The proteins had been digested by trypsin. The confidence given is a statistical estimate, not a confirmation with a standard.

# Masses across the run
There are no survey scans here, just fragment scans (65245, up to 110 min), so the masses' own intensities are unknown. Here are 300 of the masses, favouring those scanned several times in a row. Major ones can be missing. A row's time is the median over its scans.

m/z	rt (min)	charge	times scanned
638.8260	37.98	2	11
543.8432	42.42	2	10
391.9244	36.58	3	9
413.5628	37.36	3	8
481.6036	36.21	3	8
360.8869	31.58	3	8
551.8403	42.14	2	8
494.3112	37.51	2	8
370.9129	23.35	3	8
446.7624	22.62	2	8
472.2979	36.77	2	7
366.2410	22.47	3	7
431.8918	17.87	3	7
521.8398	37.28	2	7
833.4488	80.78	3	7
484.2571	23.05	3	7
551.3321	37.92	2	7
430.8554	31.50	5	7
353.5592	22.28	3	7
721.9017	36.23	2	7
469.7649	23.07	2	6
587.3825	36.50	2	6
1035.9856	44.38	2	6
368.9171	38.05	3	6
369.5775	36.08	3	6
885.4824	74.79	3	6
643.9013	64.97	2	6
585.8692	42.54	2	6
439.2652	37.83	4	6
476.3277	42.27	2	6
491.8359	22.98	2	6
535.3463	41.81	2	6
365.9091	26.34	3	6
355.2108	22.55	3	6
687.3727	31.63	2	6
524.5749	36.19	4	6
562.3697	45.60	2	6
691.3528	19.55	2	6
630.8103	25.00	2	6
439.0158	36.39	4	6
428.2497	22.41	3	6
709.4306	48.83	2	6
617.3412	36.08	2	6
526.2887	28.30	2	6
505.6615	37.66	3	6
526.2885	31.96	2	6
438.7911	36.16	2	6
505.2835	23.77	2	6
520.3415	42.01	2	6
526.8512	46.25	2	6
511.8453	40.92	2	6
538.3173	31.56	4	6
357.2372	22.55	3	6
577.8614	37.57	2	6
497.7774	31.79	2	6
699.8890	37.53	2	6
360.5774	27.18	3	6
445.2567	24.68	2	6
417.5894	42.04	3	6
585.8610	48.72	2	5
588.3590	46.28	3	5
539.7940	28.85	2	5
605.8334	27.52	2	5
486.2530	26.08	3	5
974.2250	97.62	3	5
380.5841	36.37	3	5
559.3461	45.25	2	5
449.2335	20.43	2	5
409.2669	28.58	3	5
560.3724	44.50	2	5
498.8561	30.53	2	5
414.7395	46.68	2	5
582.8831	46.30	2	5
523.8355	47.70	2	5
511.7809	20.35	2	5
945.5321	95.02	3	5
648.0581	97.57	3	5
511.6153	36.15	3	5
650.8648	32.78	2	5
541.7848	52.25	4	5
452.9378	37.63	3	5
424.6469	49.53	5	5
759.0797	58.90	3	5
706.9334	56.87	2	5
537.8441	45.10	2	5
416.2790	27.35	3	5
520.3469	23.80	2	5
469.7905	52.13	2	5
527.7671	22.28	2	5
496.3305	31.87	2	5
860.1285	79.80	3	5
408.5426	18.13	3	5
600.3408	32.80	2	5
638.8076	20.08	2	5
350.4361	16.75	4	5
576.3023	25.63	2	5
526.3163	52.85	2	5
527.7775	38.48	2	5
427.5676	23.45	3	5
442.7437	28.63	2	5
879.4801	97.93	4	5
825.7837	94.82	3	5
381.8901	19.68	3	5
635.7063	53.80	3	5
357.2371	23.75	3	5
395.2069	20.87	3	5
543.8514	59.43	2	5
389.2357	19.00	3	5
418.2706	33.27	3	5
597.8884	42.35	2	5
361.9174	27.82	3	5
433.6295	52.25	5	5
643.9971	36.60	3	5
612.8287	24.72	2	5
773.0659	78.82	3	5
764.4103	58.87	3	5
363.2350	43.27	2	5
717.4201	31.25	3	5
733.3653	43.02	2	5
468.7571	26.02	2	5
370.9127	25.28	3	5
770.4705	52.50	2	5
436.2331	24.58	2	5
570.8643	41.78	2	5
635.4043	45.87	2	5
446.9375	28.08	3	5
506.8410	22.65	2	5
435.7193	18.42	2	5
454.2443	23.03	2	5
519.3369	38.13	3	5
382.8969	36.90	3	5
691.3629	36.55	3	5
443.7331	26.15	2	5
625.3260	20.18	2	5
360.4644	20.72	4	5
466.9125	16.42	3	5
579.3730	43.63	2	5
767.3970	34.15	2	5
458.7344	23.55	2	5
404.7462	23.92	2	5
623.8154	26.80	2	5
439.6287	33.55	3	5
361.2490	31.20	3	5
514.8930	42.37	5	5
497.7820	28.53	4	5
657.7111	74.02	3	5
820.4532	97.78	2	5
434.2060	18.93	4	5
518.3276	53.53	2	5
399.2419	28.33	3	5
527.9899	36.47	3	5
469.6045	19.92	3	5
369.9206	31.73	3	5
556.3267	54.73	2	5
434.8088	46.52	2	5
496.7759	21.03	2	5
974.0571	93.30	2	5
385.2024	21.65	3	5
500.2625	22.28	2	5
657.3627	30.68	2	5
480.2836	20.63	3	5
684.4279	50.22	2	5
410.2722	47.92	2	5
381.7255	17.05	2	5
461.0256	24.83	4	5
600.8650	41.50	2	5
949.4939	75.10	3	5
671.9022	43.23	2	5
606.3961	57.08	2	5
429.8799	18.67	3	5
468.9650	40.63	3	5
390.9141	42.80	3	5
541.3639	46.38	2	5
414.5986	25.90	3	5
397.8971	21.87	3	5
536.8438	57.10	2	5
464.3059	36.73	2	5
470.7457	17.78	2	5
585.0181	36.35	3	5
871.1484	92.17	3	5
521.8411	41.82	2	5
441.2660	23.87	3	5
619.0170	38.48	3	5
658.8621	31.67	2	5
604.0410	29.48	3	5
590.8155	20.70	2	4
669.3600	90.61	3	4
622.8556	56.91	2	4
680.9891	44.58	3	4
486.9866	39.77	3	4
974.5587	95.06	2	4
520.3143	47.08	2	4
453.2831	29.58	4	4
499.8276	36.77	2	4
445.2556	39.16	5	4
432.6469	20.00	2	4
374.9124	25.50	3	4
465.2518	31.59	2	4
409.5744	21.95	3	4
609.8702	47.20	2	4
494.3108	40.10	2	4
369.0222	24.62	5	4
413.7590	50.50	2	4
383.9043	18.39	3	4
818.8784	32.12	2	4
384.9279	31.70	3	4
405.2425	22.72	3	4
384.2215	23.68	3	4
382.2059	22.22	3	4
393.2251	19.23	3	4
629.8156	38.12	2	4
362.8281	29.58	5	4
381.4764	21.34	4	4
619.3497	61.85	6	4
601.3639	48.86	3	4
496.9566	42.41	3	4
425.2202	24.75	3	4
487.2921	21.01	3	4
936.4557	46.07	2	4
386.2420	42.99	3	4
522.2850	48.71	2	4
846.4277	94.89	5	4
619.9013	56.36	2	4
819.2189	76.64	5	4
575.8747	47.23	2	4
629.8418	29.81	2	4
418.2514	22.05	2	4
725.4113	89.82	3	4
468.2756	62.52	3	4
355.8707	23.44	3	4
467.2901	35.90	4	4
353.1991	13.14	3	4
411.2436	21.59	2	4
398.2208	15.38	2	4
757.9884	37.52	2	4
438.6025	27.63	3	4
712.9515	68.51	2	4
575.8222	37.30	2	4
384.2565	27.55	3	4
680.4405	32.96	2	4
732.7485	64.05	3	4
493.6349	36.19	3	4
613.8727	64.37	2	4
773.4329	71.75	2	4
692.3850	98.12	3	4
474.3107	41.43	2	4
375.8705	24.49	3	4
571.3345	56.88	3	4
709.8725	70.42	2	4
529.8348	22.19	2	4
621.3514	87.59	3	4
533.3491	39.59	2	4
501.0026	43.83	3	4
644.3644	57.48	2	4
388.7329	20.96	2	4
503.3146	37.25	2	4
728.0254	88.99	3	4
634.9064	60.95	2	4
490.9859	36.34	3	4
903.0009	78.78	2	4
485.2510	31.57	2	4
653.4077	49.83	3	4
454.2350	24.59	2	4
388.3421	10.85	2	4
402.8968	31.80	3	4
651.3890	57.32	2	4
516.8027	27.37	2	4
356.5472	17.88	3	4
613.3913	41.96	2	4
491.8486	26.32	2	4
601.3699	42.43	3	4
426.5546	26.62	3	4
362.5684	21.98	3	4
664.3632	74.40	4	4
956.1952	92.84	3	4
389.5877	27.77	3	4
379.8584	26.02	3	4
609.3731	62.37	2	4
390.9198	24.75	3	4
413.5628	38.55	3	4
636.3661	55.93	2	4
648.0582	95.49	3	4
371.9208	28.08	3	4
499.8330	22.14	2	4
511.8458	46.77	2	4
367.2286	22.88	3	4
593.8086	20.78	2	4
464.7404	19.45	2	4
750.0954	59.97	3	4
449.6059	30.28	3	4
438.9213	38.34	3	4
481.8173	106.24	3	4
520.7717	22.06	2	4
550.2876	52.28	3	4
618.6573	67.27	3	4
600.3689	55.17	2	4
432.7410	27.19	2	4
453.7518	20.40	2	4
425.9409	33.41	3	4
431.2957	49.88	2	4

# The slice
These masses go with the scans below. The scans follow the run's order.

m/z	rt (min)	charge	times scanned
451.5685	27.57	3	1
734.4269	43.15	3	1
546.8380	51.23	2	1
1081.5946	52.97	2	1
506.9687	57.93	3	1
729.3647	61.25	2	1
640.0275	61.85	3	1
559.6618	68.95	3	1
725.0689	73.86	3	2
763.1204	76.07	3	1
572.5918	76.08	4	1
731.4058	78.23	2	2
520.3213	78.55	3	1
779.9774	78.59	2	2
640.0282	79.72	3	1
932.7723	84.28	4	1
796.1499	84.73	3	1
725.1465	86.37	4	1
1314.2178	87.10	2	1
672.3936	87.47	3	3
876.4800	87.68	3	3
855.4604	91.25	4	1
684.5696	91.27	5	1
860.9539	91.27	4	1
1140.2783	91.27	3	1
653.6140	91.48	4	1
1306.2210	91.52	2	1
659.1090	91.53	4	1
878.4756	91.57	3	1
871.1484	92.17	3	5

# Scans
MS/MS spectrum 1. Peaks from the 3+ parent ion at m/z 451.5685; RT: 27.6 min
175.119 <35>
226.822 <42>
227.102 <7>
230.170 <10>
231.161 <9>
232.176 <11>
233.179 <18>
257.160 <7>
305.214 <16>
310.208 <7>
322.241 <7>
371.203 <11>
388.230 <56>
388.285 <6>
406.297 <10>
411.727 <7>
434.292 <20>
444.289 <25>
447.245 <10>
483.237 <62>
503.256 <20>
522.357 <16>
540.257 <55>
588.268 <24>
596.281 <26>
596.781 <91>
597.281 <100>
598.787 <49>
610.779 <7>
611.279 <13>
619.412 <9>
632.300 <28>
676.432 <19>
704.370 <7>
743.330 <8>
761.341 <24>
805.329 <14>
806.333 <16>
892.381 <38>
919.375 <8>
Labelled peaks: 175.119 is y(1); 388.230 is y(3); 503.256 is y(4); 632.300 is y(5); 761.341 is y(6); 892.381 is y(7); 231.161 is b(1)^2; 483.237 is b(5)^2; 540.257 is b(6)^2; 257.160 is y(2)-17; 371.203 is y(3)-17; 743.330 is y(6)-18; 704.370 is b(3)-17; 305.214 is whole tag
Sequence: (+304.21)-RMEEDNVR
Certainty: almost certain
Alternative assignments: none close

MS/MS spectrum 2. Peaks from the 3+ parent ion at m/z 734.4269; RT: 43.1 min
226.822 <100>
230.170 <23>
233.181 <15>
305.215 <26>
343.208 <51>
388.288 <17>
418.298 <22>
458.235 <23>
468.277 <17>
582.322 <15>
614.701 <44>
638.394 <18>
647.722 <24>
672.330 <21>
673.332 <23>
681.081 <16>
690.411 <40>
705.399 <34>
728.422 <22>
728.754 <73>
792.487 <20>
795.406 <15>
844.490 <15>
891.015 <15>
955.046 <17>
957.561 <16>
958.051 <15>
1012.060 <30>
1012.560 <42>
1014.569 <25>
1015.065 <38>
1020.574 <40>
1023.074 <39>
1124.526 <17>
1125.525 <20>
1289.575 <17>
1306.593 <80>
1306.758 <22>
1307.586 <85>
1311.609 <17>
Labelled peaks: 792.487 is y(4); 418.298 is b(1); 705.399 is b(7)^2; 728.422 is precursor-18^3; 728.754 is precursor-17^3; 305.215 is whole tag
Sequence: (+304.21)-LK(+304.21)NSNEDK(+304.21)VQN
Certainty: about even
Alternative assignments: none close

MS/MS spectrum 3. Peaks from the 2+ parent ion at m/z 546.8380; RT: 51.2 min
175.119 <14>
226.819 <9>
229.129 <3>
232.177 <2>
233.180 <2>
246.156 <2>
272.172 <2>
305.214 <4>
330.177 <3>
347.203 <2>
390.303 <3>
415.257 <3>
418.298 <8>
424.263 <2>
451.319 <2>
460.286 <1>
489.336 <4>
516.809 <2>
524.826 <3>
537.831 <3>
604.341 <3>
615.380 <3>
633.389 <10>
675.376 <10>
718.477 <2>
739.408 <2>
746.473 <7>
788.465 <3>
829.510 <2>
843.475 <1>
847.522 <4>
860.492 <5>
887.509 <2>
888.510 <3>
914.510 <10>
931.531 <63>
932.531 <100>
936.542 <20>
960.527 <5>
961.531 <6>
Labelled peaks: 175.119 is y(1); 246.156 is y(2); 347.203 is y(3); 460.286 is y(4); 604.341 is y(6); 675.376 is y(7); 418.298 is b(1); 489.336 is b(2); 633.389 is b(4); 746.473 is b(5); 847.522 is b(6); 229.129 is y(2)-17; 330.177 is y(3)-17; 615.380 is b(4)-18; 829.510 is b(6)-18; 390.303 is a(1); 718.477 is a(5); 537.831 is precursor-18^2; 305.214 is whole tag
Sequence: (+304.21)-LAGSLTAR
Certainty: almost certain
Alternative assignments: none close

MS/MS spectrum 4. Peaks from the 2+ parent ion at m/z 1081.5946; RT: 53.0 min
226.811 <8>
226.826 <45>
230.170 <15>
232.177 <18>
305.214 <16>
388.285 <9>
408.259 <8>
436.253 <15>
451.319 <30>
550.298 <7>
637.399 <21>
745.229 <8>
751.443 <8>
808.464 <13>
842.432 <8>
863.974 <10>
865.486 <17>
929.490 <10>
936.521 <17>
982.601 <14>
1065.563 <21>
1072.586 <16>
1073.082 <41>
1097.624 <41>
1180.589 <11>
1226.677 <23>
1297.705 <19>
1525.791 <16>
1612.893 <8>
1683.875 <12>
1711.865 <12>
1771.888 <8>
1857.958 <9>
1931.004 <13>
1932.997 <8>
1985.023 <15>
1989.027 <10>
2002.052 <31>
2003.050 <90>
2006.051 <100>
Labelled peaks: 451.319 is y(1); 637.399 is y(2); 751.443 is y(3); 808.464 is y(4); 865.486 is y(5); 936.521 is y(6); 1065.563 is y(7); 1180.589 is y(8); 1612.893 is y(9); 863.974 is y(10)^2; 436.253 is b(1); 550.298 is b(2); 982.601 is b(3); 1097.624 is b(4); 1226.677 is b(5); 1297.705 is b(6); 1525.791 is b(9); 1711.865 is b(10); 408.259 is a(1); 1683.875 is a(10); 1072.586 is precursor-18^2; 1073.082 is precursor-17^2; 305.214 is whole tag
Sequence: (+304.21)-MNK(+304.21)DEAGGNWK(+304.21)
Certainty: almost certain
Alternative assignments: none close

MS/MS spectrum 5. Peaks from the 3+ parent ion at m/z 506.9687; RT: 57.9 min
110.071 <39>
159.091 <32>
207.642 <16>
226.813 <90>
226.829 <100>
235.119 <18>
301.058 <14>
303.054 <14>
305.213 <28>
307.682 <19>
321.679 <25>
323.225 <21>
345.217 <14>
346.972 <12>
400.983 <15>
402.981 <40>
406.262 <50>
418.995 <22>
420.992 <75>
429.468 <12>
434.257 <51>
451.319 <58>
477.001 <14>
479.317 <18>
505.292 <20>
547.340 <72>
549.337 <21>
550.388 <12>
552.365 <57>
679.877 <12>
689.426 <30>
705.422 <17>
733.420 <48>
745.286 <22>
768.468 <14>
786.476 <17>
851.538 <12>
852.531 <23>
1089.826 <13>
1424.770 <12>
Labelled peaks: 451.319 is y(1); 552.365 is y(2); 689.426 is y(3); 345.217 is y(3)^2; 786.476 is y(4); 434.257 is b(1); 547.340 is b(2); 733.420 is b(3); 768.468 is y(4)-18; 406.262 is a(1); 705.422 is a(3); 235.119 is internal-PH; 110.071 is immonium H; 159.091 is immonium W; 305.213 is whole tag
Sequence: (+304.21)-Q(+0.98)LWPHTK(+304.21)
Certainty: almost certain
Alternative assignments: none close

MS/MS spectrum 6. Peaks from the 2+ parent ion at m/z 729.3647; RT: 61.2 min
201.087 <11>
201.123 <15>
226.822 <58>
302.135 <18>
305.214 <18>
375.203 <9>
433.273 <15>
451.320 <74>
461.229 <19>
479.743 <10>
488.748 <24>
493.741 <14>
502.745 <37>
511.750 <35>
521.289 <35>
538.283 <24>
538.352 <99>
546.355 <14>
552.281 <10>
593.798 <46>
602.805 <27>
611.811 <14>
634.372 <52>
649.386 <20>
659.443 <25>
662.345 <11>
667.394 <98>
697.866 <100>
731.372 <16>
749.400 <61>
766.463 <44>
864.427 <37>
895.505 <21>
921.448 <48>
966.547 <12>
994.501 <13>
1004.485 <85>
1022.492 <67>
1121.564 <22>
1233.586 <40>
Labelled peaks: no ion series assigned
Sequence: not identified

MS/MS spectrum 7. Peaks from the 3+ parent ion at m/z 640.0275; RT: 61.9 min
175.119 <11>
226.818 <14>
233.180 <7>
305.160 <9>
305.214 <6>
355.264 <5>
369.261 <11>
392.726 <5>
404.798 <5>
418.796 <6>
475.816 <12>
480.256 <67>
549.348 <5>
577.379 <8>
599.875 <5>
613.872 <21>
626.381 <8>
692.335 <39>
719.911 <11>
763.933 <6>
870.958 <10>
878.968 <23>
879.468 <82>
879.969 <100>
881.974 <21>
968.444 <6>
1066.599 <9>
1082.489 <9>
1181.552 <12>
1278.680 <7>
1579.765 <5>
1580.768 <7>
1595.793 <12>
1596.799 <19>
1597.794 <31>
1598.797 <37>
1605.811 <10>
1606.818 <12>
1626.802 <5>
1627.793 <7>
Labelled peaks: 175.119 is y(1); 480.256 is y(4); 692.335 is y(6); 968.444 is y(8); 1082.489 is y(9); 1181.552 is y(10); 369.261 is b(1)^2; 418.796 is b(2)^2; 475.816 is b(3)^2; 549.348 is b(4)^2; 613.872 is b(5)^2; 719.911 is b(7)^2; 305.160 is y(2)-17; 305.214 is whole tag
Sequence: (+304.21)-K(+304.21)VNFEPDSAFR
Certainty: almost certain
Alternative assignments: none close

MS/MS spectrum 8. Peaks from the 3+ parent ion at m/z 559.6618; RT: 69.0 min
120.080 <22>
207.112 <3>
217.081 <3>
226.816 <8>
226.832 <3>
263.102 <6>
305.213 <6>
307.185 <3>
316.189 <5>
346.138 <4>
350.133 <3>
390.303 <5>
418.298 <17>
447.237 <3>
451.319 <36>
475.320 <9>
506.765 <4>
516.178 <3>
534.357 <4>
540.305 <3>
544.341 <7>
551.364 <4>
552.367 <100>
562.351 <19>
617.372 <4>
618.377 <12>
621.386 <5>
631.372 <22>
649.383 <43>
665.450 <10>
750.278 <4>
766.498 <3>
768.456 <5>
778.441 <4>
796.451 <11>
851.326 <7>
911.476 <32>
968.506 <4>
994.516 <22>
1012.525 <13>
Labelled peaks: 451.319 is y(1); 552.367 is y(2); 665.450 is y(3); 766.498 is y(4); 418.298 is b(1); 475.320 is b(2); 562.351 is b(3); 649.383 is b(4); 796.451 is b(5); 911.476 is b(6); 1012.525 is b(7); 544.341 is b(3)-18; 631.372 is b(4)-18; 778.441 is b(5)-18; 994.516 is b(7)-18; 390.303 is a(1); 534.357 is a(3); 621.386 is a(4); 768.456 is a(5); 217.081 is internal-DT; 263.102 is internal-FD; 350.133 is internal-SFD; 120.080 is immonium F; 305.213 is whole tag
Sequence: (+304.21)-IGSSFDTITK(+304.21)
Certainty: almost certain
Alternative assignments: none close

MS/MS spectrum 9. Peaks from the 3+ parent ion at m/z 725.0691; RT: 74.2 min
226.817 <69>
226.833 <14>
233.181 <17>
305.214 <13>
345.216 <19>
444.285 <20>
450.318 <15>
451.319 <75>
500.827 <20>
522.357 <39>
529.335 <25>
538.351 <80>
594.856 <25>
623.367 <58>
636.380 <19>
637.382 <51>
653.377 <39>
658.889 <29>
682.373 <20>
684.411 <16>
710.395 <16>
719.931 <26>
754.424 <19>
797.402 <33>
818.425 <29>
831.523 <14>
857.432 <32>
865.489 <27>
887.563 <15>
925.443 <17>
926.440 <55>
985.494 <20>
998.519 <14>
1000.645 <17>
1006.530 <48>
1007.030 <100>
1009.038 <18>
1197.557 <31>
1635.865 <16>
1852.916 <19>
Labelled peaks: 451.319 is y(1); 538.351 is y(2); 653.377 is y(3); 754.424 is y(4); 857.432 is y(5); 985.494 is y(7); 345.216 is b(3)^2; 887.563 is b(5); 444.285 is b(5)^2; 1000.645 is b(6); 500.827 is b(6)^2; 529.335 is b(7)^2; 594.856 is b(8)^2; 623.367 is b(9)^2; 658.889 is b(10)^2; 710.395 is b(11)^2; 818.425 is b(13)^2; 305.214 is whole tag
Sequence: (+304.21)-LRDVVIGMGACTDSK(+304.21)
Certainty: almost certain
Alternative assignments: none close

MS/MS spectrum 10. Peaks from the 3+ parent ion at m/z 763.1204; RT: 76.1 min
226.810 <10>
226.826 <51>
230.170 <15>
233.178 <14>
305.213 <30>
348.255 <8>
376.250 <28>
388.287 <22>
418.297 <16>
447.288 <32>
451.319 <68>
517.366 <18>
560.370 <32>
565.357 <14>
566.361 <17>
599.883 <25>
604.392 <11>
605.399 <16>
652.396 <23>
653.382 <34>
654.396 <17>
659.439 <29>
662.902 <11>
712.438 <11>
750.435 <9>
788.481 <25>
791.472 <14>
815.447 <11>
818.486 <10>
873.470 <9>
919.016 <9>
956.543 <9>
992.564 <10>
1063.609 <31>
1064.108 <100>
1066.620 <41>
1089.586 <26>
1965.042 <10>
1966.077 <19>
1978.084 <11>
Labelled peaks: 451.319 is y(1); 653.382 is y(3); 599.883 is y(5)^2; 750.435 is y(7)^2; 956.543 is y(11)^2; 376.250 is b(1); 447.288 is b(2); 560.370 is b(3); 659.439 is b(4); 788.481 is b(5); 1089.586 is b(7); 919.016 is b(11)^2; 348.255 is a(1); 305.213 is whole tag
Sequence: (+304.21)-AALVEWDLK(+304.21)SDK(+304.21)
Certainty: almost certain
Alternative assignments: none close

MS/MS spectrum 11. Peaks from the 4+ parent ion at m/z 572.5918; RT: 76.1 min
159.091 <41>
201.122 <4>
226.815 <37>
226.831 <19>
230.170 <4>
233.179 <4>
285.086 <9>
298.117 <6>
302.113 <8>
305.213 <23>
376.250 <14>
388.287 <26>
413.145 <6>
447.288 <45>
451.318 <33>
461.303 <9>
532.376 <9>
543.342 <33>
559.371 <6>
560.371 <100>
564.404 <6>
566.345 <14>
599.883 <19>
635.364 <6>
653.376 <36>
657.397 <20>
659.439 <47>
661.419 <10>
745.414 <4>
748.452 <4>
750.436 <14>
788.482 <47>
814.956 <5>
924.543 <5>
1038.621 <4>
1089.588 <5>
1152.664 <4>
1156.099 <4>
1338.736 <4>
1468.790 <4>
The same neutral mass as scan 10, in a different charge state and at about the same time. Shared peaks include scan 10's b(3), b(4), b(5), b(7), y(1), y(3), y(5)^2 and y(7)^2.
Labelled peaks: 451.318 is y(1); 566.345 is y(2); 653.376 is y(3); 543.342 is y(4)^2; 599.883 is y(5)^2; 657.397 is y(6)^2; 750.436 is y(7)^2; 814.956 is y(8)^2; 376.250 is b(1); 447.288 is b(2); 560.371 is b(3); 659.439 is b(4); 788.482 is b(5); 1089.588 is b(7); 635.364 is y(3)-18; 532.376 is a(3); 302.113 is internal-WD; 661.419 is internal-DLK(+304.21); 748.452 is internal-DLK(+304.21)S; 159.091 is immonium W; 305.213 is whole tag
Sequence: (+304.21)-AALVEWDLK(+304.21)SDK(+304.21)
Certainty: almost certain
Alternative assignments: none close

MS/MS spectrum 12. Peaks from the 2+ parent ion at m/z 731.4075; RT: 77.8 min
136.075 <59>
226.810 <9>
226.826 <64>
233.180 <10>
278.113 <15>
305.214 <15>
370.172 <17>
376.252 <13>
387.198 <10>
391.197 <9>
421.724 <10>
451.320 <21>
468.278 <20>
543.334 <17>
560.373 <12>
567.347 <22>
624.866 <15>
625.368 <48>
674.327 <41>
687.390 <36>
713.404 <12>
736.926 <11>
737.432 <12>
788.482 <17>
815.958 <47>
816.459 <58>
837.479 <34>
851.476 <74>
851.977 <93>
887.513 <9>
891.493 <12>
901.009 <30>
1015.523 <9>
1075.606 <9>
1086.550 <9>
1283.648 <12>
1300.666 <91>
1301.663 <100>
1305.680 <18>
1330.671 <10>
Labelled peaks: 387.198 is y(3); 674.327 is y(6); 1015.523 is y(9); 1086.550 is y(10); 376.252 is b(1); 560.373 is b(3); 788.482 is b(5); 891.493 is b(6); 1075.606 is b(8); 370.172 is y(3)-17; 305.214 is whole tag
Sequence: (+304.21)-AALIDCLAPDR
Certainty: highly likely
Alternative assignments: none close

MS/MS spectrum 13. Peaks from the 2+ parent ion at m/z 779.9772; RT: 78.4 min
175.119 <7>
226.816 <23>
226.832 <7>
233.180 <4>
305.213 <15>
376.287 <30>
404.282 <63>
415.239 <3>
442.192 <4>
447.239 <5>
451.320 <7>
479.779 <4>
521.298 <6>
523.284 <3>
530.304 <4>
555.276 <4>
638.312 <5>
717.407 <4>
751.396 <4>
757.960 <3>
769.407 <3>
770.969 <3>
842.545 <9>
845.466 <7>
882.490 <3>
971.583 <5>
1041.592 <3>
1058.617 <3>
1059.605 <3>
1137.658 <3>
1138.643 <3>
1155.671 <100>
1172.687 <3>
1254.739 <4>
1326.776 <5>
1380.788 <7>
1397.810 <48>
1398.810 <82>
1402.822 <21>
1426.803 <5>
Labelled peaks: 175.119 is y(1); 842.545 is y(7); 971.583 is y(8); 1058.617 is y(9); 1155.671 is y(10); 404.282 is b(1); 717.407 is b(4); 845.466 is b(5); 1059.605 is b(7); 1172.687 is b(8); 521.298 is y(9)-17^2; 1137.658 is y(10)-18; 1138.643 is y(10)-17; 1041.592 is b(7)-18; 376.287 is a(1); 770.969 is precursor-18^2; 442.192 is internal-PSEQ; 555.276 is internal-PSEQL; 305.213 is whole tag
Sequence: (+304.21)-VPSEQLTLLVR
Certainty: almost certain
Alternative assignments: none close

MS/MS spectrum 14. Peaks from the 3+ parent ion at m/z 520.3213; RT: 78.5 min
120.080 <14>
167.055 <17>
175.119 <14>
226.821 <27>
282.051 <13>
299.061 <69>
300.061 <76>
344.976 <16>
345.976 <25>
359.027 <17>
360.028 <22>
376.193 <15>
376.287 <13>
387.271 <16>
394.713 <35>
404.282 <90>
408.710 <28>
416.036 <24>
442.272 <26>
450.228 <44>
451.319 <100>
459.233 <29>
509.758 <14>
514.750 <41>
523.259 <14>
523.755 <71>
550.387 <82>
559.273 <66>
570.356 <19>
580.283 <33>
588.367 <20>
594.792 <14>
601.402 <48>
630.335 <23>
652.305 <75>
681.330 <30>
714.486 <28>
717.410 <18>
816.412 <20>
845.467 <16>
Same neutral mass as scan 13, at another charge and at about the same time. The peaks in common include that scan's b(1), b(4), b(5) and y(1).
Labelled peaks: 175.119 is y(1); 387.271 is y(3); 601.402 is y(5); 714.486 is y(6); 404.282 is b(1); 588.367 is b(3); 717.410 is b(4); 845.467 is b(5); 570.356 is b(3)-18; 376.287 is a(1)
Sequence: (+304.21)-VPSEQLTLLVR
Certainty: almost certain
Alternative assignments: none close

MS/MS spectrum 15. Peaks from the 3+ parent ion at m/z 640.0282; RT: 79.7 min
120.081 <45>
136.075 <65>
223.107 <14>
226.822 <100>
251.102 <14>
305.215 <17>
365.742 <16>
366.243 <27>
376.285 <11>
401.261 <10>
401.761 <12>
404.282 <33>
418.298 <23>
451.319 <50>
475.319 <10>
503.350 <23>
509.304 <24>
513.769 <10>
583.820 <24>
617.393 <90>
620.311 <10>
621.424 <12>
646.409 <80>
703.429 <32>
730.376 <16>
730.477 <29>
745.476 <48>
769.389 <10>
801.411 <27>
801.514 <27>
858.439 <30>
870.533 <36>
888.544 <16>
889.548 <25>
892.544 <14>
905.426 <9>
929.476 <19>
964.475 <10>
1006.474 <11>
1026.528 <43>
Labelled peaks: 858.439 is y(7); 929.476 is y(8); 1026.528 is y(9); 513.769 is y(9)^2; 418.298 is b(1); 646.409 is b(3); 745.476 is b(4); 892.544 is b(5); 120.081 is immonium F; 305.215 is whole tag
Sequence: (+304.21)-IIDVFPAGQQQ(+0.98)QIR
Certainty: less likely
Alternative assignments: (+304.21)-IIDVFPAGQQ(+0.98)QQIR (less likely); (+304.21)-IIDVFPAGQQQQ(+0.98)IR (less likely); (+304.21)-IIDVFPAGQ(+0.98)QQQIR (less likely)
Same sequence; the site is what is uncertain.

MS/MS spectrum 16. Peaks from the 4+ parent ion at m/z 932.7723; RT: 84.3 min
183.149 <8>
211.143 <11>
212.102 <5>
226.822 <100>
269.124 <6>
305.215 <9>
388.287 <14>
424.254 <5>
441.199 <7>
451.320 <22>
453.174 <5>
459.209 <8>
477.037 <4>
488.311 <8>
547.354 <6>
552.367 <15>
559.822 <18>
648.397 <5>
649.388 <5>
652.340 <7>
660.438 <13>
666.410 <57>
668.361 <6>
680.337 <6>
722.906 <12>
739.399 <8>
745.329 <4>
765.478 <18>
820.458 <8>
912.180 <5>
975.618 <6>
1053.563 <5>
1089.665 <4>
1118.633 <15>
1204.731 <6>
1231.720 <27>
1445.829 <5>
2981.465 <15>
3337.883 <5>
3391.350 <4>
Labelled peaks: 451.320 is y(1); 552.367 is y(2); 666.410 is y(3); 765.478 is y(4); 975.618 is y(6); 488.311 is y(6)^2; 1089.665 is y(8); 722.906 is y(12)^2; 459.209 is b(4); 1118.633 is b(7); 559.822 is b(7)^2; 1231.720 is b(8); 648.397 is y(3)-18; 649.388 is y(3)-17; 441.199 is b(4)-18; 183.149 is internal-IP-28; 211.143 is internal-IP; 212.102 is internal-NP; 269.124 is internal-NPG; 424.254 is internal-PLVN; 547.354 is internal-NK(+304.21); 660.438 is internal-INK(+304.21); 668.361 is internal-PLLQTD; 305.215 is whole tag
Sequence: DITEINK(+304.21)IPLLQTDASINPGNSGGPLVNTK(+304.21)
Certainty: highly likely
Alternative assignments: DITEINK(+304.21)IPLIQTDASINPGNSGGPLVNTK(+304.21) (less likely)
The sequence fits with Ile and with Leu.

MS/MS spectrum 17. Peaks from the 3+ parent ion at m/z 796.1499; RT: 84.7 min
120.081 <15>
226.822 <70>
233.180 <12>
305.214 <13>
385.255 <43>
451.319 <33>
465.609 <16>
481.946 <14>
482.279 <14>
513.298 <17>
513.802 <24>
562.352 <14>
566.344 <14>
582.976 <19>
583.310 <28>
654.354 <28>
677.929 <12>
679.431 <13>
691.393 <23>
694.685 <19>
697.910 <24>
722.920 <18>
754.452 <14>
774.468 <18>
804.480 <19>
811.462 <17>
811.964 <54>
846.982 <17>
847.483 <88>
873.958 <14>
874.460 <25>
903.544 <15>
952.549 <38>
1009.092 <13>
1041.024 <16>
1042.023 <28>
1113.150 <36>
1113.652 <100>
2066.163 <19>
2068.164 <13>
Labelled peaks: 451.319 is y(1); 566.344 is y(2); 679.431 is y(3); 677.929 is y(7)^2; 562.352 is b(3); 691.393 is b(4); 804.480 is b(5); 903.544 is b(6); 305.214 is whole tag
Sequence: (+304.21)-SVAELVEGVSK(+304.21)LDK(+304.21)
Certainty: highly likely
Alternative assignments: none close

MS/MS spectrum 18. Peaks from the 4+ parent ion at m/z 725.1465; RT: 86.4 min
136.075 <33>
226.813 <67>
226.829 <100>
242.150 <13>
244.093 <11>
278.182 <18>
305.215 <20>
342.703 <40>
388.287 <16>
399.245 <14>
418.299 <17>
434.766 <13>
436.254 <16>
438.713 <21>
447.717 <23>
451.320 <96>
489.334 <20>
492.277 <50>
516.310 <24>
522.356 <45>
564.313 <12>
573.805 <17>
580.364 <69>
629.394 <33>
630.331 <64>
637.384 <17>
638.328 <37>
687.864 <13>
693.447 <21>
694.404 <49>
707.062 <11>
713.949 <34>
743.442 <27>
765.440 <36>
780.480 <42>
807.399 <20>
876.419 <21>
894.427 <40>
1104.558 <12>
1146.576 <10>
Labelled peaks: 451.320 is y(1); 522.356 is y(2); 637.384 is y(3); 694.404 is y(4); 765.440 is y(5); 436.254 is b(1); 564.313 is b(2); 807.399 is b(4); 894.427 is b(5); 1104.558 is b(7); 876.419 is b(5)-18; 242.150 is internal-LAG; 244.093 is internal-AGD; 136.075 is immonium Y; 305.215 is whole tag
Sequence: (+304.21)-MQENSPLLQLQNVGYLAGDAK(+304.21)
Certainty: almost certain
Alternative assignments: none close

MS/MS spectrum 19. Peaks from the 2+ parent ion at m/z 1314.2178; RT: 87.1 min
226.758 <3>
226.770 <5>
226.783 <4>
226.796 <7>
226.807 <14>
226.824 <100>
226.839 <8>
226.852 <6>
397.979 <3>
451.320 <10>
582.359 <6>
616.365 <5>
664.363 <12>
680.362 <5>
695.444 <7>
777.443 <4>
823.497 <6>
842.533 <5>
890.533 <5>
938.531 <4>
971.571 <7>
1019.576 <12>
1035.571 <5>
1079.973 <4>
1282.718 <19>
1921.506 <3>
Labelled peaks: 451.320 is y(1); 582.359 is y(2); 695.444 is y(3); 823.497 is y(4); 938.531 is y(5); 680.362 is b(3); 1035.571 is b(6); 616.365 is b(3)-64; 842.533 is b(5)-64; 971.571 is b(6)-64
Sequence: (+304.21)-M(+15.99)LDILEPTQQTVDQLMK(+304.21)
Certainty: about even
Alternative assignments: (+304.21)-MLDILEP(+15.99)TQQTVDQLMK(+304.21) (less likely)
Same sequence; the site is what is uncertain.

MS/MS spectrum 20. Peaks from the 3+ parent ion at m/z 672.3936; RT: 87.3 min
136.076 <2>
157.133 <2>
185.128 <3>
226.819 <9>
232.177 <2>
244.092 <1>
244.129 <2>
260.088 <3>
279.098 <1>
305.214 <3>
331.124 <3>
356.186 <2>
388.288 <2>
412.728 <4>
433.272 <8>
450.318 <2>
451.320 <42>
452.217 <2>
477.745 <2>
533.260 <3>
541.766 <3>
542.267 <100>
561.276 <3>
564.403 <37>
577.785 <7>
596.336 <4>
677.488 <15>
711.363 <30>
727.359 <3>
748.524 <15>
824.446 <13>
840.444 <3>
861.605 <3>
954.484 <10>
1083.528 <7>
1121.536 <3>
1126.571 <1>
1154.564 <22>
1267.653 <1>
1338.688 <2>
Labelled peaks: 451.320 is y(1); 564.403 is y(2); 677.488 is y(3); 433.272 is b(1); 596.336 is b(2); 711.363 is b(3); 824.446 is b(4); 1338.688 is b(9); 1121.536 is b(7)-17; 157.133 is internal-AI-28; 185.128 is internal-AI; 244.092 is internal-NE; 279.098 is internal-YD; 136.076 is immonium Y; 305.214 is whole tag
Sequence: (+304.21)-QYDINEAISLLK(+304.21)
Certainty: almost certain
Alternative assignments: none close

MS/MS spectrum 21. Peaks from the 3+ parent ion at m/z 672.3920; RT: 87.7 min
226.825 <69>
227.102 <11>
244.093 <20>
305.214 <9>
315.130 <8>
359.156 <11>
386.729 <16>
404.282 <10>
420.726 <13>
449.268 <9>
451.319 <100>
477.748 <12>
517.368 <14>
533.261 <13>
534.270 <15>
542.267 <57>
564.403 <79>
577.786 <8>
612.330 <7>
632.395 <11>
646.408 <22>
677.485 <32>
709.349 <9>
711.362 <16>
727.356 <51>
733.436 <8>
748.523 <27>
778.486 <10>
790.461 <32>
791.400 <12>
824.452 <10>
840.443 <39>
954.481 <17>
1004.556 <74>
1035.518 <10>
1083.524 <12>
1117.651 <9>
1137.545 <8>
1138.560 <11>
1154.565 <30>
The same precursor as scan 20 and at about the same time. Shared peaks include scan 20's b(3), b(4), y(1), y(2) and y(3).
Labelled peaks: 451.319 is y(1); 564.403 is y(2); 677.485 is y(3); 711.362 is b(3); 824.452 is b(4); 1138.560 is b(7); 315.130 is internal-NEA; 305.214 is whole tag
Sequence: (+304.21)-QYDINEAISLLK(+304.21)
Certainty: almost certain
Alternative assignments: none close

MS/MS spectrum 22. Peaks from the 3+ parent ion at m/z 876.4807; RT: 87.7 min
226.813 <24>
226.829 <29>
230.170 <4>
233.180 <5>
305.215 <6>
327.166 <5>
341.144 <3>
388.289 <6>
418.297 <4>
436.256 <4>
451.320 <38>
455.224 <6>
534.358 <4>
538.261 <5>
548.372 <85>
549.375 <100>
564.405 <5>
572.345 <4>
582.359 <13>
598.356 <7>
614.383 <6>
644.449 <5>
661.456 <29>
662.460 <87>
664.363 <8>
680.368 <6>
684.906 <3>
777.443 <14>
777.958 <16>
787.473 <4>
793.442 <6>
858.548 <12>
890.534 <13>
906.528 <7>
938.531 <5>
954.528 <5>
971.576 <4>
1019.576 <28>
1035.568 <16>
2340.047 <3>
Labelled peaks: 451.320 is y(1); 598.356 is y(2); 954.528 is y(5); 436.256 is b(1); 664.363 is b(3); 777.443 is b(4); 890.534 is b(5); 1019.576 is b(6); 534.358 is y(2)-64; 1035.568 is y(6)-18; 327.166 is internal-PTQ; 455.224 is internal-PTQQ; 305.215 is whole tag
Sequence: (+304.21)-MLDILEPTQQTVDQLM(+15.99)K(+304.21)
Certainty: highly likely
Alternative assignments: (+304.21)-M(+15.99)LDILEPTQQTVDQLMK(+304.21) (less likely)
Same sequence; the site is what is uncertain.

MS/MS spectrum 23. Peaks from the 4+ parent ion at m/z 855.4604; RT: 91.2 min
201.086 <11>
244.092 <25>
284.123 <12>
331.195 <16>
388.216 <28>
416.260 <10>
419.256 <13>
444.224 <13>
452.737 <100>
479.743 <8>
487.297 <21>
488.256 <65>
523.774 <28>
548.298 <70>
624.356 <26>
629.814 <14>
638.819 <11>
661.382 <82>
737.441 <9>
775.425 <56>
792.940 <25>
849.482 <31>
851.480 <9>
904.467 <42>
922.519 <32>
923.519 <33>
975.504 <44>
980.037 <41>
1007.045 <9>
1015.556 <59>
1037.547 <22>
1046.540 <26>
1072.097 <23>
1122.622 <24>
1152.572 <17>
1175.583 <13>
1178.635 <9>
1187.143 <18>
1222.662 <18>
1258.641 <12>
Labelled peaks: 416.260 is y(3); 487.297 is y(4); 624.356 is y(5); 737.441 is y(6); 851.480 is y(7); 922.519 is y(8); 1037.547 is y(9); 1152.572 is y(10); 792.940 is y(11)^2; 849.482 is y(12)^2; 980.037 is y(14)^2; 1015.556 is y(15)^2; 1072.097 is y(16)^2; 1122.622 is y(17)^2; 1187.143 is y(18)^2; 1222.662 is y(19)^2; 419.256 is b(1); 548.298 is b(2); 661.382 is b(3); 775.425 is b(4); 904.467 is b(5); 975.504 is b(6); 1046.540 is b(7); 1175.583 is b(8); 1007.045 is y(15)-17^2; 1178.635 is y(18)-17^2; 201.086 is internal-EA; 244.092 is internal-NE; 923.519 is y(8)+i
Sequence: (+304.21)-NELNEAAETLANFLK(+304.21)DDANIHAIQR
Certainty: almost certain
Alternative assignments: none close

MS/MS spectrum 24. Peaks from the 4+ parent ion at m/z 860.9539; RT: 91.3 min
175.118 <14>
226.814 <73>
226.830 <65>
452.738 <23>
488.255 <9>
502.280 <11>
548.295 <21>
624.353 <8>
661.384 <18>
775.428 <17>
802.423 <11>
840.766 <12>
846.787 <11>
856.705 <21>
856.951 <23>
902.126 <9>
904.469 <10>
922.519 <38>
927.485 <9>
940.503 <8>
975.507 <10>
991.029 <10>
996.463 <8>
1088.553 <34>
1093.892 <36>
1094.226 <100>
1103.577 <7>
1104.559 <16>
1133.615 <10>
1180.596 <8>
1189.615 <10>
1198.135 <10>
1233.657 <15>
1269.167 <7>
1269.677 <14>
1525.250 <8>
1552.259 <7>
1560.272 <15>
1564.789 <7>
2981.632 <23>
Labelled peaks: 175.118 is y(1); 624.353 is y(5); 922.519 is y(8); 991.029 is y(14)^2; 1133.615 is y(17)^2; 1198.135 is y(18)^2; 1233.657 is y(19)^2; 1269.167 is y(20)^2; 927.485 is y(22)^3; 548.295 is b(2); 661.384 is b(3); 775.428 is b(4); 904.469 is b(5); 975.507 is b(6); 1189.615 is y(18)-17^2; 856.705 is precursor-17^4; 856.951 is precursor-17^4+i; 1269.677 is y(20)^2+i
Sequence: (+304.21)-NELNEAAETLANFLK(+304.21)DDANIHAIQR, carrying a sodium ion in place of a proton (+21.982 Da) at an undetermined site
Certainty: about even
Alternative assignments: none close

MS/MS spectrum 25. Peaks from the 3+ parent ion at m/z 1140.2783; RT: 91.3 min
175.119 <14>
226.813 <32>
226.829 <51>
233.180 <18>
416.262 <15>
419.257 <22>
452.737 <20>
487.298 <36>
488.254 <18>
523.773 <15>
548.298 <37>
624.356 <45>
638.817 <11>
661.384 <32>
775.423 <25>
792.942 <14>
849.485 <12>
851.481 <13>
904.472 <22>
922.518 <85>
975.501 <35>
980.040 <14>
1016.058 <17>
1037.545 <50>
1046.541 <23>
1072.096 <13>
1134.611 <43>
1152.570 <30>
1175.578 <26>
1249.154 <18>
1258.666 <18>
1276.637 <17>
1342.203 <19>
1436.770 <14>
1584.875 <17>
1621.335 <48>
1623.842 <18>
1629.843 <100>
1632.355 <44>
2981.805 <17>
Same neutral mass as scan 23, at another charge and at about the same time. Shared peaks include that scan's y(7), y(8), y(9), y(10), y(11)^2, y(12)^2, y(14)^2 and y(16)^2.
Labelled peaks: 175.119 is y(1); 416.262 is y(3); 487.298 is y(4); 624.356 is y(5); 851.481 is y(7); 922.518 is y(8); 1037.545 is y(9); 1152.570 is y(10); 1584.875 is y(11); 792.942 is y(11)^2; 849.485 is y(12)^2; 980.040 is y(14)^2; 1072.096 is y(16)^2; 419.257 is b(1); 548.298 is b(2); 661.384 is b(3); 775.423 is b(4); 904.472 is b(5); 975.501 is b(6); 1046.541 is b(7); 1175.578 is b(8); 1276.637 is b(9); 1249.154 is b(17)^2; 1134.611 is precursor-17^3
Sequence: (+304.21)-NELNEAAETLANFLK(+304.21)DDANIHAIQR
Certainty: almost certain
Alternative assignments: none close

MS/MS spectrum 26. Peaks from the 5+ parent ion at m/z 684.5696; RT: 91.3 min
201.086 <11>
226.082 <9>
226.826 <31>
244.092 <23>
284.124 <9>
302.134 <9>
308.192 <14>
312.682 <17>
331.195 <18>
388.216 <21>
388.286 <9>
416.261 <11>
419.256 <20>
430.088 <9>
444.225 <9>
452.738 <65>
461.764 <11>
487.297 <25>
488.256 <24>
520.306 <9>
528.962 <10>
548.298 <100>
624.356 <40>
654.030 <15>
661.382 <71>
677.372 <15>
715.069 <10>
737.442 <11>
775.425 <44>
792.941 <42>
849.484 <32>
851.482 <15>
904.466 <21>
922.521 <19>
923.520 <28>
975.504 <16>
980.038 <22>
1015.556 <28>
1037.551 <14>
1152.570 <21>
The same neutral mass as scan 23, at another charge and at about the same time. The peaks in common include that scan's y(7), y(8), y(9), y(10), y(11)^2, y(12)^2, y(14)^2 and y(15)^2.
Labelled peaks: 416.261 is y(3); 487.297 is y(4); 624.356 is y(5); 312.682 is y(5)^2; 737.442 is y(6); 851.482 is y(7); 922.521 is y(8); 461.764 is y(8)^2; 1037.551 is y(9); 1152.570 is y(10); 792.941 is y(11)^2; 528.962 is y(11)^3; 849.484 is y(12)^2; 980.038 is y(14)^2; 1015.556 is y(15)^2; 677.372 is y(15)^3; 715.069 is y(16)^3; 419.256 is b(1); 548.298 is b(2); 661.382 is b(3); 775.425 is b(4); 904.466 is b(5); 975.504 is b(6); 520.306 is a(2); 201.086 is internal-EA; 226.082 is internal-NE-18; 244.092 is internal-NE; 284.124 is internal-AET-18; 302.134 is internal-AET
Sequence: (+304.21)-NELNEAAETLANFLK(+304.21)DDANIHAIQR
Certainty: almost certain
Alternative assignments: none close

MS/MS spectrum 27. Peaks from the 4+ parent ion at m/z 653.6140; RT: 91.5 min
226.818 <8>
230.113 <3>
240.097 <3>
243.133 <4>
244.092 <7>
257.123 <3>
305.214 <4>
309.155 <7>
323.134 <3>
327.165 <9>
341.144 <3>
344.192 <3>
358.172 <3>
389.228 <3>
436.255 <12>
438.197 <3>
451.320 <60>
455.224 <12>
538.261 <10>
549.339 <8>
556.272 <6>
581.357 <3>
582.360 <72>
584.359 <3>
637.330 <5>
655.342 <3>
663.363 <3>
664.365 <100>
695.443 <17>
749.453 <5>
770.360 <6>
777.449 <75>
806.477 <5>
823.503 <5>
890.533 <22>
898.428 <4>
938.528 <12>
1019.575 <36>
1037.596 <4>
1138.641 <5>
Compared with scan 22, the neutral mass is about 15.99 Da lighter. Recurring here: that scan's b(1), b(3), b(4), b(5), b(6) and y(1). Shifted by that mass: that scan's y(2) to 582.360, y(5) to 938.528.
Labelled peaks: 451.320 is y(1); 582.360 is y(2); 695.443 is y(3); 823.503 is y(4); 938.528 is y(5); 1037.596 is y(6); 1138.641 is y(7); 436.255 is b(1); 549.339 is b(2); 664.365 is b(3); 777.449 is b(4); 890.533 is b(5); 1019.575 is b(6); 806.477 is y(4)-17; 749.453 is a(4); 230.113 is internal-TQ; 243.133 is internal-LE; 244.092 is internal-DQ; 257.123 is internal-QQ; 309.155 is internal-PTQ-18; 327.165 is internal-PTQ; 358.172 is internal-TQQ; 455.224 is internal-PTQQ; 556.272 is internal-PTQQT; 655.342 is internal-PTQQTV; 305.214 is whole tag
Sequence: (+304.21)-MLDILEPTQQTVDQLMK(+304.21)
Certainty: almost certain
Alternative assignments: none close

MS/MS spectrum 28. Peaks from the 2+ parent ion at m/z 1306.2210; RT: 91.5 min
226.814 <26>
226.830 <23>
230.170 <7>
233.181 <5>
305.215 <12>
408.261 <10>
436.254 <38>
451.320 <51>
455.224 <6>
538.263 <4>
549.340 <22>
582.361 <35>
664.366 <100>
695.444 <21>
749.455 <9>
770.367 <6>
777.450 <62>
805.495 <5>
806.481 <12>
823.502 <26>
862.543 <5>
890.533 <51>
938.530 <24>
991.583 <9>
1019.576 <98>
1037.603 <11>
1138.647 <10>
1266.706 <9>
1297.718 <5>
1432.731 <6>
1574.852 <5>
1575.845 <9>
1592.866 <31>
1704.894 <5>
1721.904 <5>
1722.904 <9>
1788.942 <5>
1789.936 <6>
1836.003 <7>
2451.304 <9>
The same neutral mass as scan 27, at another charge and at about the same time. Shared peaks include that scan's b(6), y(1), y(2), y(3), y(4), y(5), y(6) and y(7).
Labelled peaks: 451.320 is y(1); 582.361 is y(2); 695.444 is y(3); 823.502 is y(4); 938.530 is y(5); 1037.603 is y(6); 1138.647 is y(7); 1266.706 is y(8); 1592.866 is y(11); 1721.904 is y(12); 436.254 is b(1); 549.340 is b(2); 664.366 is b(3); 777.450 is b(4); 890.533 is b(5); 1019.576 is b(6); 1574.852 is b(11); 1788.942 is b(13); 805.495 is y(4)-18; 806.481 is y(4)-17; 1575.845 is y(11)-17; 1704.894 is y(12)-17; 408.261 is a(1); 749.455 is a(4); 862.543 is a(5); 991.583 is a(6); 1297.718 is precursor-17^2; 455.224 is internal-PTQQ; 305.215 is whole tag; 1722.904 is y(12)+i; 1789.936 is b(13)+i
Sequence: (+304.21)-MLDILEPTQQTVDQLMK(+304.21)
Certainty: almost certain
Alternative assignments: none close

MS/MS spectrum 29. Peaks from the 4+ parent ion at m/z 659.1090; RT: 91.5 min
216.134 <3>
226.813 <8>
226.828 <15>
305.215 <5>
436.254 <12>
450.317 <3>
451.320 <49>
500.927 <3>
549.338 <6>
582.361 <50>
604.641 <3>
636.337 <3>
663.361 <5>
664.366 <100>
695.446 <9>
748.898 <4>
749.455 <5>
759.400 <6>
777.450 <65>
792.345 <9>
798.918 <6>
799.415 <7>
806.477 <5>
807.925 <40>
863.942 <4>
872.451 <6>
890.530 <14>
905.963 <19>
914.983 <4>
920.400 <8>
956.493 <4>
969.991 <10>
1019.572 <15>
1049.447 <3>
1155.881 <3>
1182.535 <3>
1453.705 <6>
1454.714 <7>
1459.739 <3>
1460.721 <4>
Relative to scan 28, this peptide measures about 21.98 Da heavier. The peaks in common include that scan's b(2), b(3), b(4), b(5), b(6), y(1), y(2) and y(3).
Labelled peaks: 451.320 is y(1); 582.361 is y(2); 695.446 is y(3); 759.400 is y(10)^2; 807.925 is y(11)^2; 872.451 is y(12)^2; 436.254 is b(1); 549.338 is b(2); 664.366 is b(3); 777.450 is b(4); 890.530 is b(5); 1019.572 is b(6); 806.477 is y(4)-17; 636.337 is y(8)-17^2; 798.918 is y(11)-18^2; 799.415 is y(11)-17^2; 863.942 is y(12)-17^2; 749.455 is a(4); 305.215 is whole tag
Sequence: (+304.21)-MLDILEPTQQTVDQLMK(+304.21) plus a sodium ion in place of a proton (+21.982 Da), site not determined
Certainty: highly likely
Alternative assignments: none close

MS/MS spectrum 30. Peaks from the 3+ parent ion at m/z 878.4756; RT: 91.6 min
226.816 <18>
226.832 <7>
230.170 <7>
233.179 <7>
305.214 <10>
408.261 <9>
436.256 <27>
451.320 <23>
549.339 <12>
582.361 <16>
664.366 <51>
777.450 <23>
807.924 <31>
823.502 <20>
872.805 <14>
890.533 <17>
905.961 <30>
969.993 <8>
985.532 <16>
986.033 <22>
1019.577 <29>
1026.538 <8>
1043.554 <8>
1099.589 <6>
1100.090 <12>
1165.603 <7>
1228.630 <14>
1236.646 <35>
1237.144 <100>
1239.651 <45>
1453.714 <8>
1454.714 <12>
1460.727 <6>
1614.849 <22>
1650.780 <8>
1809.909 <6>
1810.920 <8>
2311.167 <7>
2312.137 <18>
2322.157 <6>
Same neutral mass as scan 29, in a different charge state and at about the same time. Shared peaks include scan 29's b(2), b(3), b(4), b(5), b(6), y(1), y(2) and y(11)^2.
Labelled peaks: 451.320 is y(1); 582.361 is y(2); 823.502 is y(4); 1614.849 is y(11); 807.924 is y(11)^2; 985.532 is y(14)^2; 1099.589 is y(16)^2; 436.256 is b(1); 549.339 is b(2); 664.366 is b(3); 777.450 is b(4); 890.533 is b(5); 1019.577 is b(6); 1810.920 is b(13); 408.261 is a(1); 872.805 is precursor-17^3; 305.214 is whole tag; 986.033 is y(14)^2+i; 1100.090 is y(16)^2+i
Sequence: (+304.21)-MLDILEPTQQTVDQLMK(+304.21) with a sodium ion in place of a proton (+21.982 Da); the site is not settled
Certainty: highly likely
Alternative assignments: none close

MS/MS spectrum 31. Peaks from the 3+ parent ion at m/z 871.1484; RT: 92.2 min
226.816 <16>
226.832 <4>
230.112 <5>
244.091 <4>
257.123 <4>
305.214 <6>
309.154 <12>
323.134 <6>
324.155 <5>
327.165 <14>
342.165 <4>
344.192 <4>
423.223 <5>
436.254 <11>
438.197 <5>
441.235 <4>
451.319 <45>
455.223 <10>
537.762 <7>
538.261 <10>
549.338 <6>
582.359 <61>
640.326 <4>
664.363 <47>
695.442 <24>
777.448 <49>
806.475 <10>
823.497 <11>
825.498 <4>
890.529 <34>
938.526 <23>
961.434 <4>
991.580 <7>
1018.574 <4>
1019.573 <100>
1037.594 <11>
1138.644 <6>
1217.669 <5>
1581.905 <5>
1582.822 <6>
The same neutral mass as scan 27, in a different charge state. The peaks in common include that scan's b(6), y(1), y(2), y(3), y(4), y(5), y(6) and y(7).
Labelled peaks: 451.319 is y(1); 582.359 is y(2); 695.442 is y(3); 823.497 is y(4); 938.526 is y(5); 1037.594 is y(6); 1138.644 is y(7); 436.254 is b(1); 549.338 is b(2); 664.363 is b(3); 777.448 is b(4); 890.529 is b(5); 1019.573 is b(6); 1217.669 is b(8); 806.475 is y(4)-17; 991.580 is a(6); 230.112 is internal-TQ; 244.091 is internal-DQ; 257.123 is internal-QQ; 309.154 is internal-PTQ-18; 327.165 is internal-PTQ; 441.235 is internal-LEPT; 455.223 is internal-PTQQ; 305.214 is whole tag
Sequence: (+304.21)-MLDILEPTQQTVDQLMK(+304.21)
Certainty: almost certain
Alternative assignments: none close

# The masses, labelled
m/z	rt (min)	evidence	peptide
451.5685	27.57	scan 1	(+304.21)-RMEEDNVR
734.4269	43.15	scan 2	(+304.21)-LK(+304.21)NSNEDK(+304.21)VQN (uncertain)
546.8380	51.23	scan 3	(+304.21)-LAGSLTAR
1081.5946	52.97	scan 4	(+304.21)-MNK(+304.21)DEAGGNWK(+304.21)
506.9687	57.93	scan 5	(+304.21)-Q(+0.98)LWPHTK(+304.21)
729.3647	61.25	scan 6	no label
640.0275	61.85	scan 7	(+304.21)-K(+304.21)VNFEPDSAFR
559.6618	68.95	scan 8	(+304.21)-IGSSFDTITK(+304.21)
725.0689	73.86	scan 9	(+304.21)-LRDVVIGMGACTDSK(+304.21)
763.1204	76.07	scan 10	(+304.21)-AALVEWDLK(+304.21)SDK(+304.21)
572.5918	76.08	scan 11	(+304.21)-AALVEWDLK(+304.21)SDK(+304.21)
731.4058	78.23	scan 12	(+304.21)-AALIDCLAPDR
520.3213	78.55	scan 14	(+304.21)-VPSEQLTLLVR
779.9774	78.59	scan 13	(+304.21)-VPSEQLTLLVR
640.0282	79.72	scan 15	(+304.21)-IIDVFPAGQQQ(+0.98)QIR (site uncertain)
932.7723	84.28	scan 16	DITEINK(+304.21)IPLLQTDASINPGNSGGPLVNTK(+304.21)
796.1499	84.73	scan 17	(+304.21)-SVAELVEGVSK(+304.21)LDK(+304.21)
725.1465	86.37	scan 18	(+304.21)-MQENSPLLQLQNVGYLAGDAK(+304.21)
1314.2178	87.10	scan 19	(+304.21)-M(+15.99)LDILEPTQQTVDQLMK(+304.21) (site uncertain)
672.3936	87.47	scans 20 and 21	(+304.21)-QYDINEAISLLK(+304.21)
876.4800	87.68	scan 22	(+304.21)-MLDILEPTQQTVDQLM(+15.99)K(+304.21) (site uncertain)
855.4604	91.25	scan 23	(+304.21)-NELNEAAETLANFLK(+304.21)DDANIHAIQR
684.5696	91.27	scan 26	(+304.21)-NELNEAAETLANFLK(+304.21)DDANIHAIQR
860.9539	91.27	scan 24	(+304.21)-NELNEAAETLANFLK(+304.21)DDANIHAIQR with a sodium ion in place of a proton (+21.982 Da); the site is not settled (only a guess)
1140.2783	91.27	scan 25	(+304.21)-NELNEAAETLANFLK(+304.21)DDANIHAIQR
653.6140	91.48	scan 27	(+304.21)-MLDILEPTQQTVDQLMK(+304.21)
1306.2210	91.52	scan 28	(+304.21)-MLDILEPTQQTVDQLMK(+304.21)
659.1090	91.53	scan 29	(+304.21)-MLDILEPTQQTVDQLMK(+304.21) + a sodium ion in place of a proton (+21.982 Da) (site open)
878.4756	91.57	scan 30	(+304.21)-MLDILEPTQQTVDQLMK(+304.21) plus a sodium ion in place of a proton (+21.982 Da), site not determined
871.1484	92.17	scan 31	(+304.21)-MLDILEPTQQTVDQLMK(+304.21)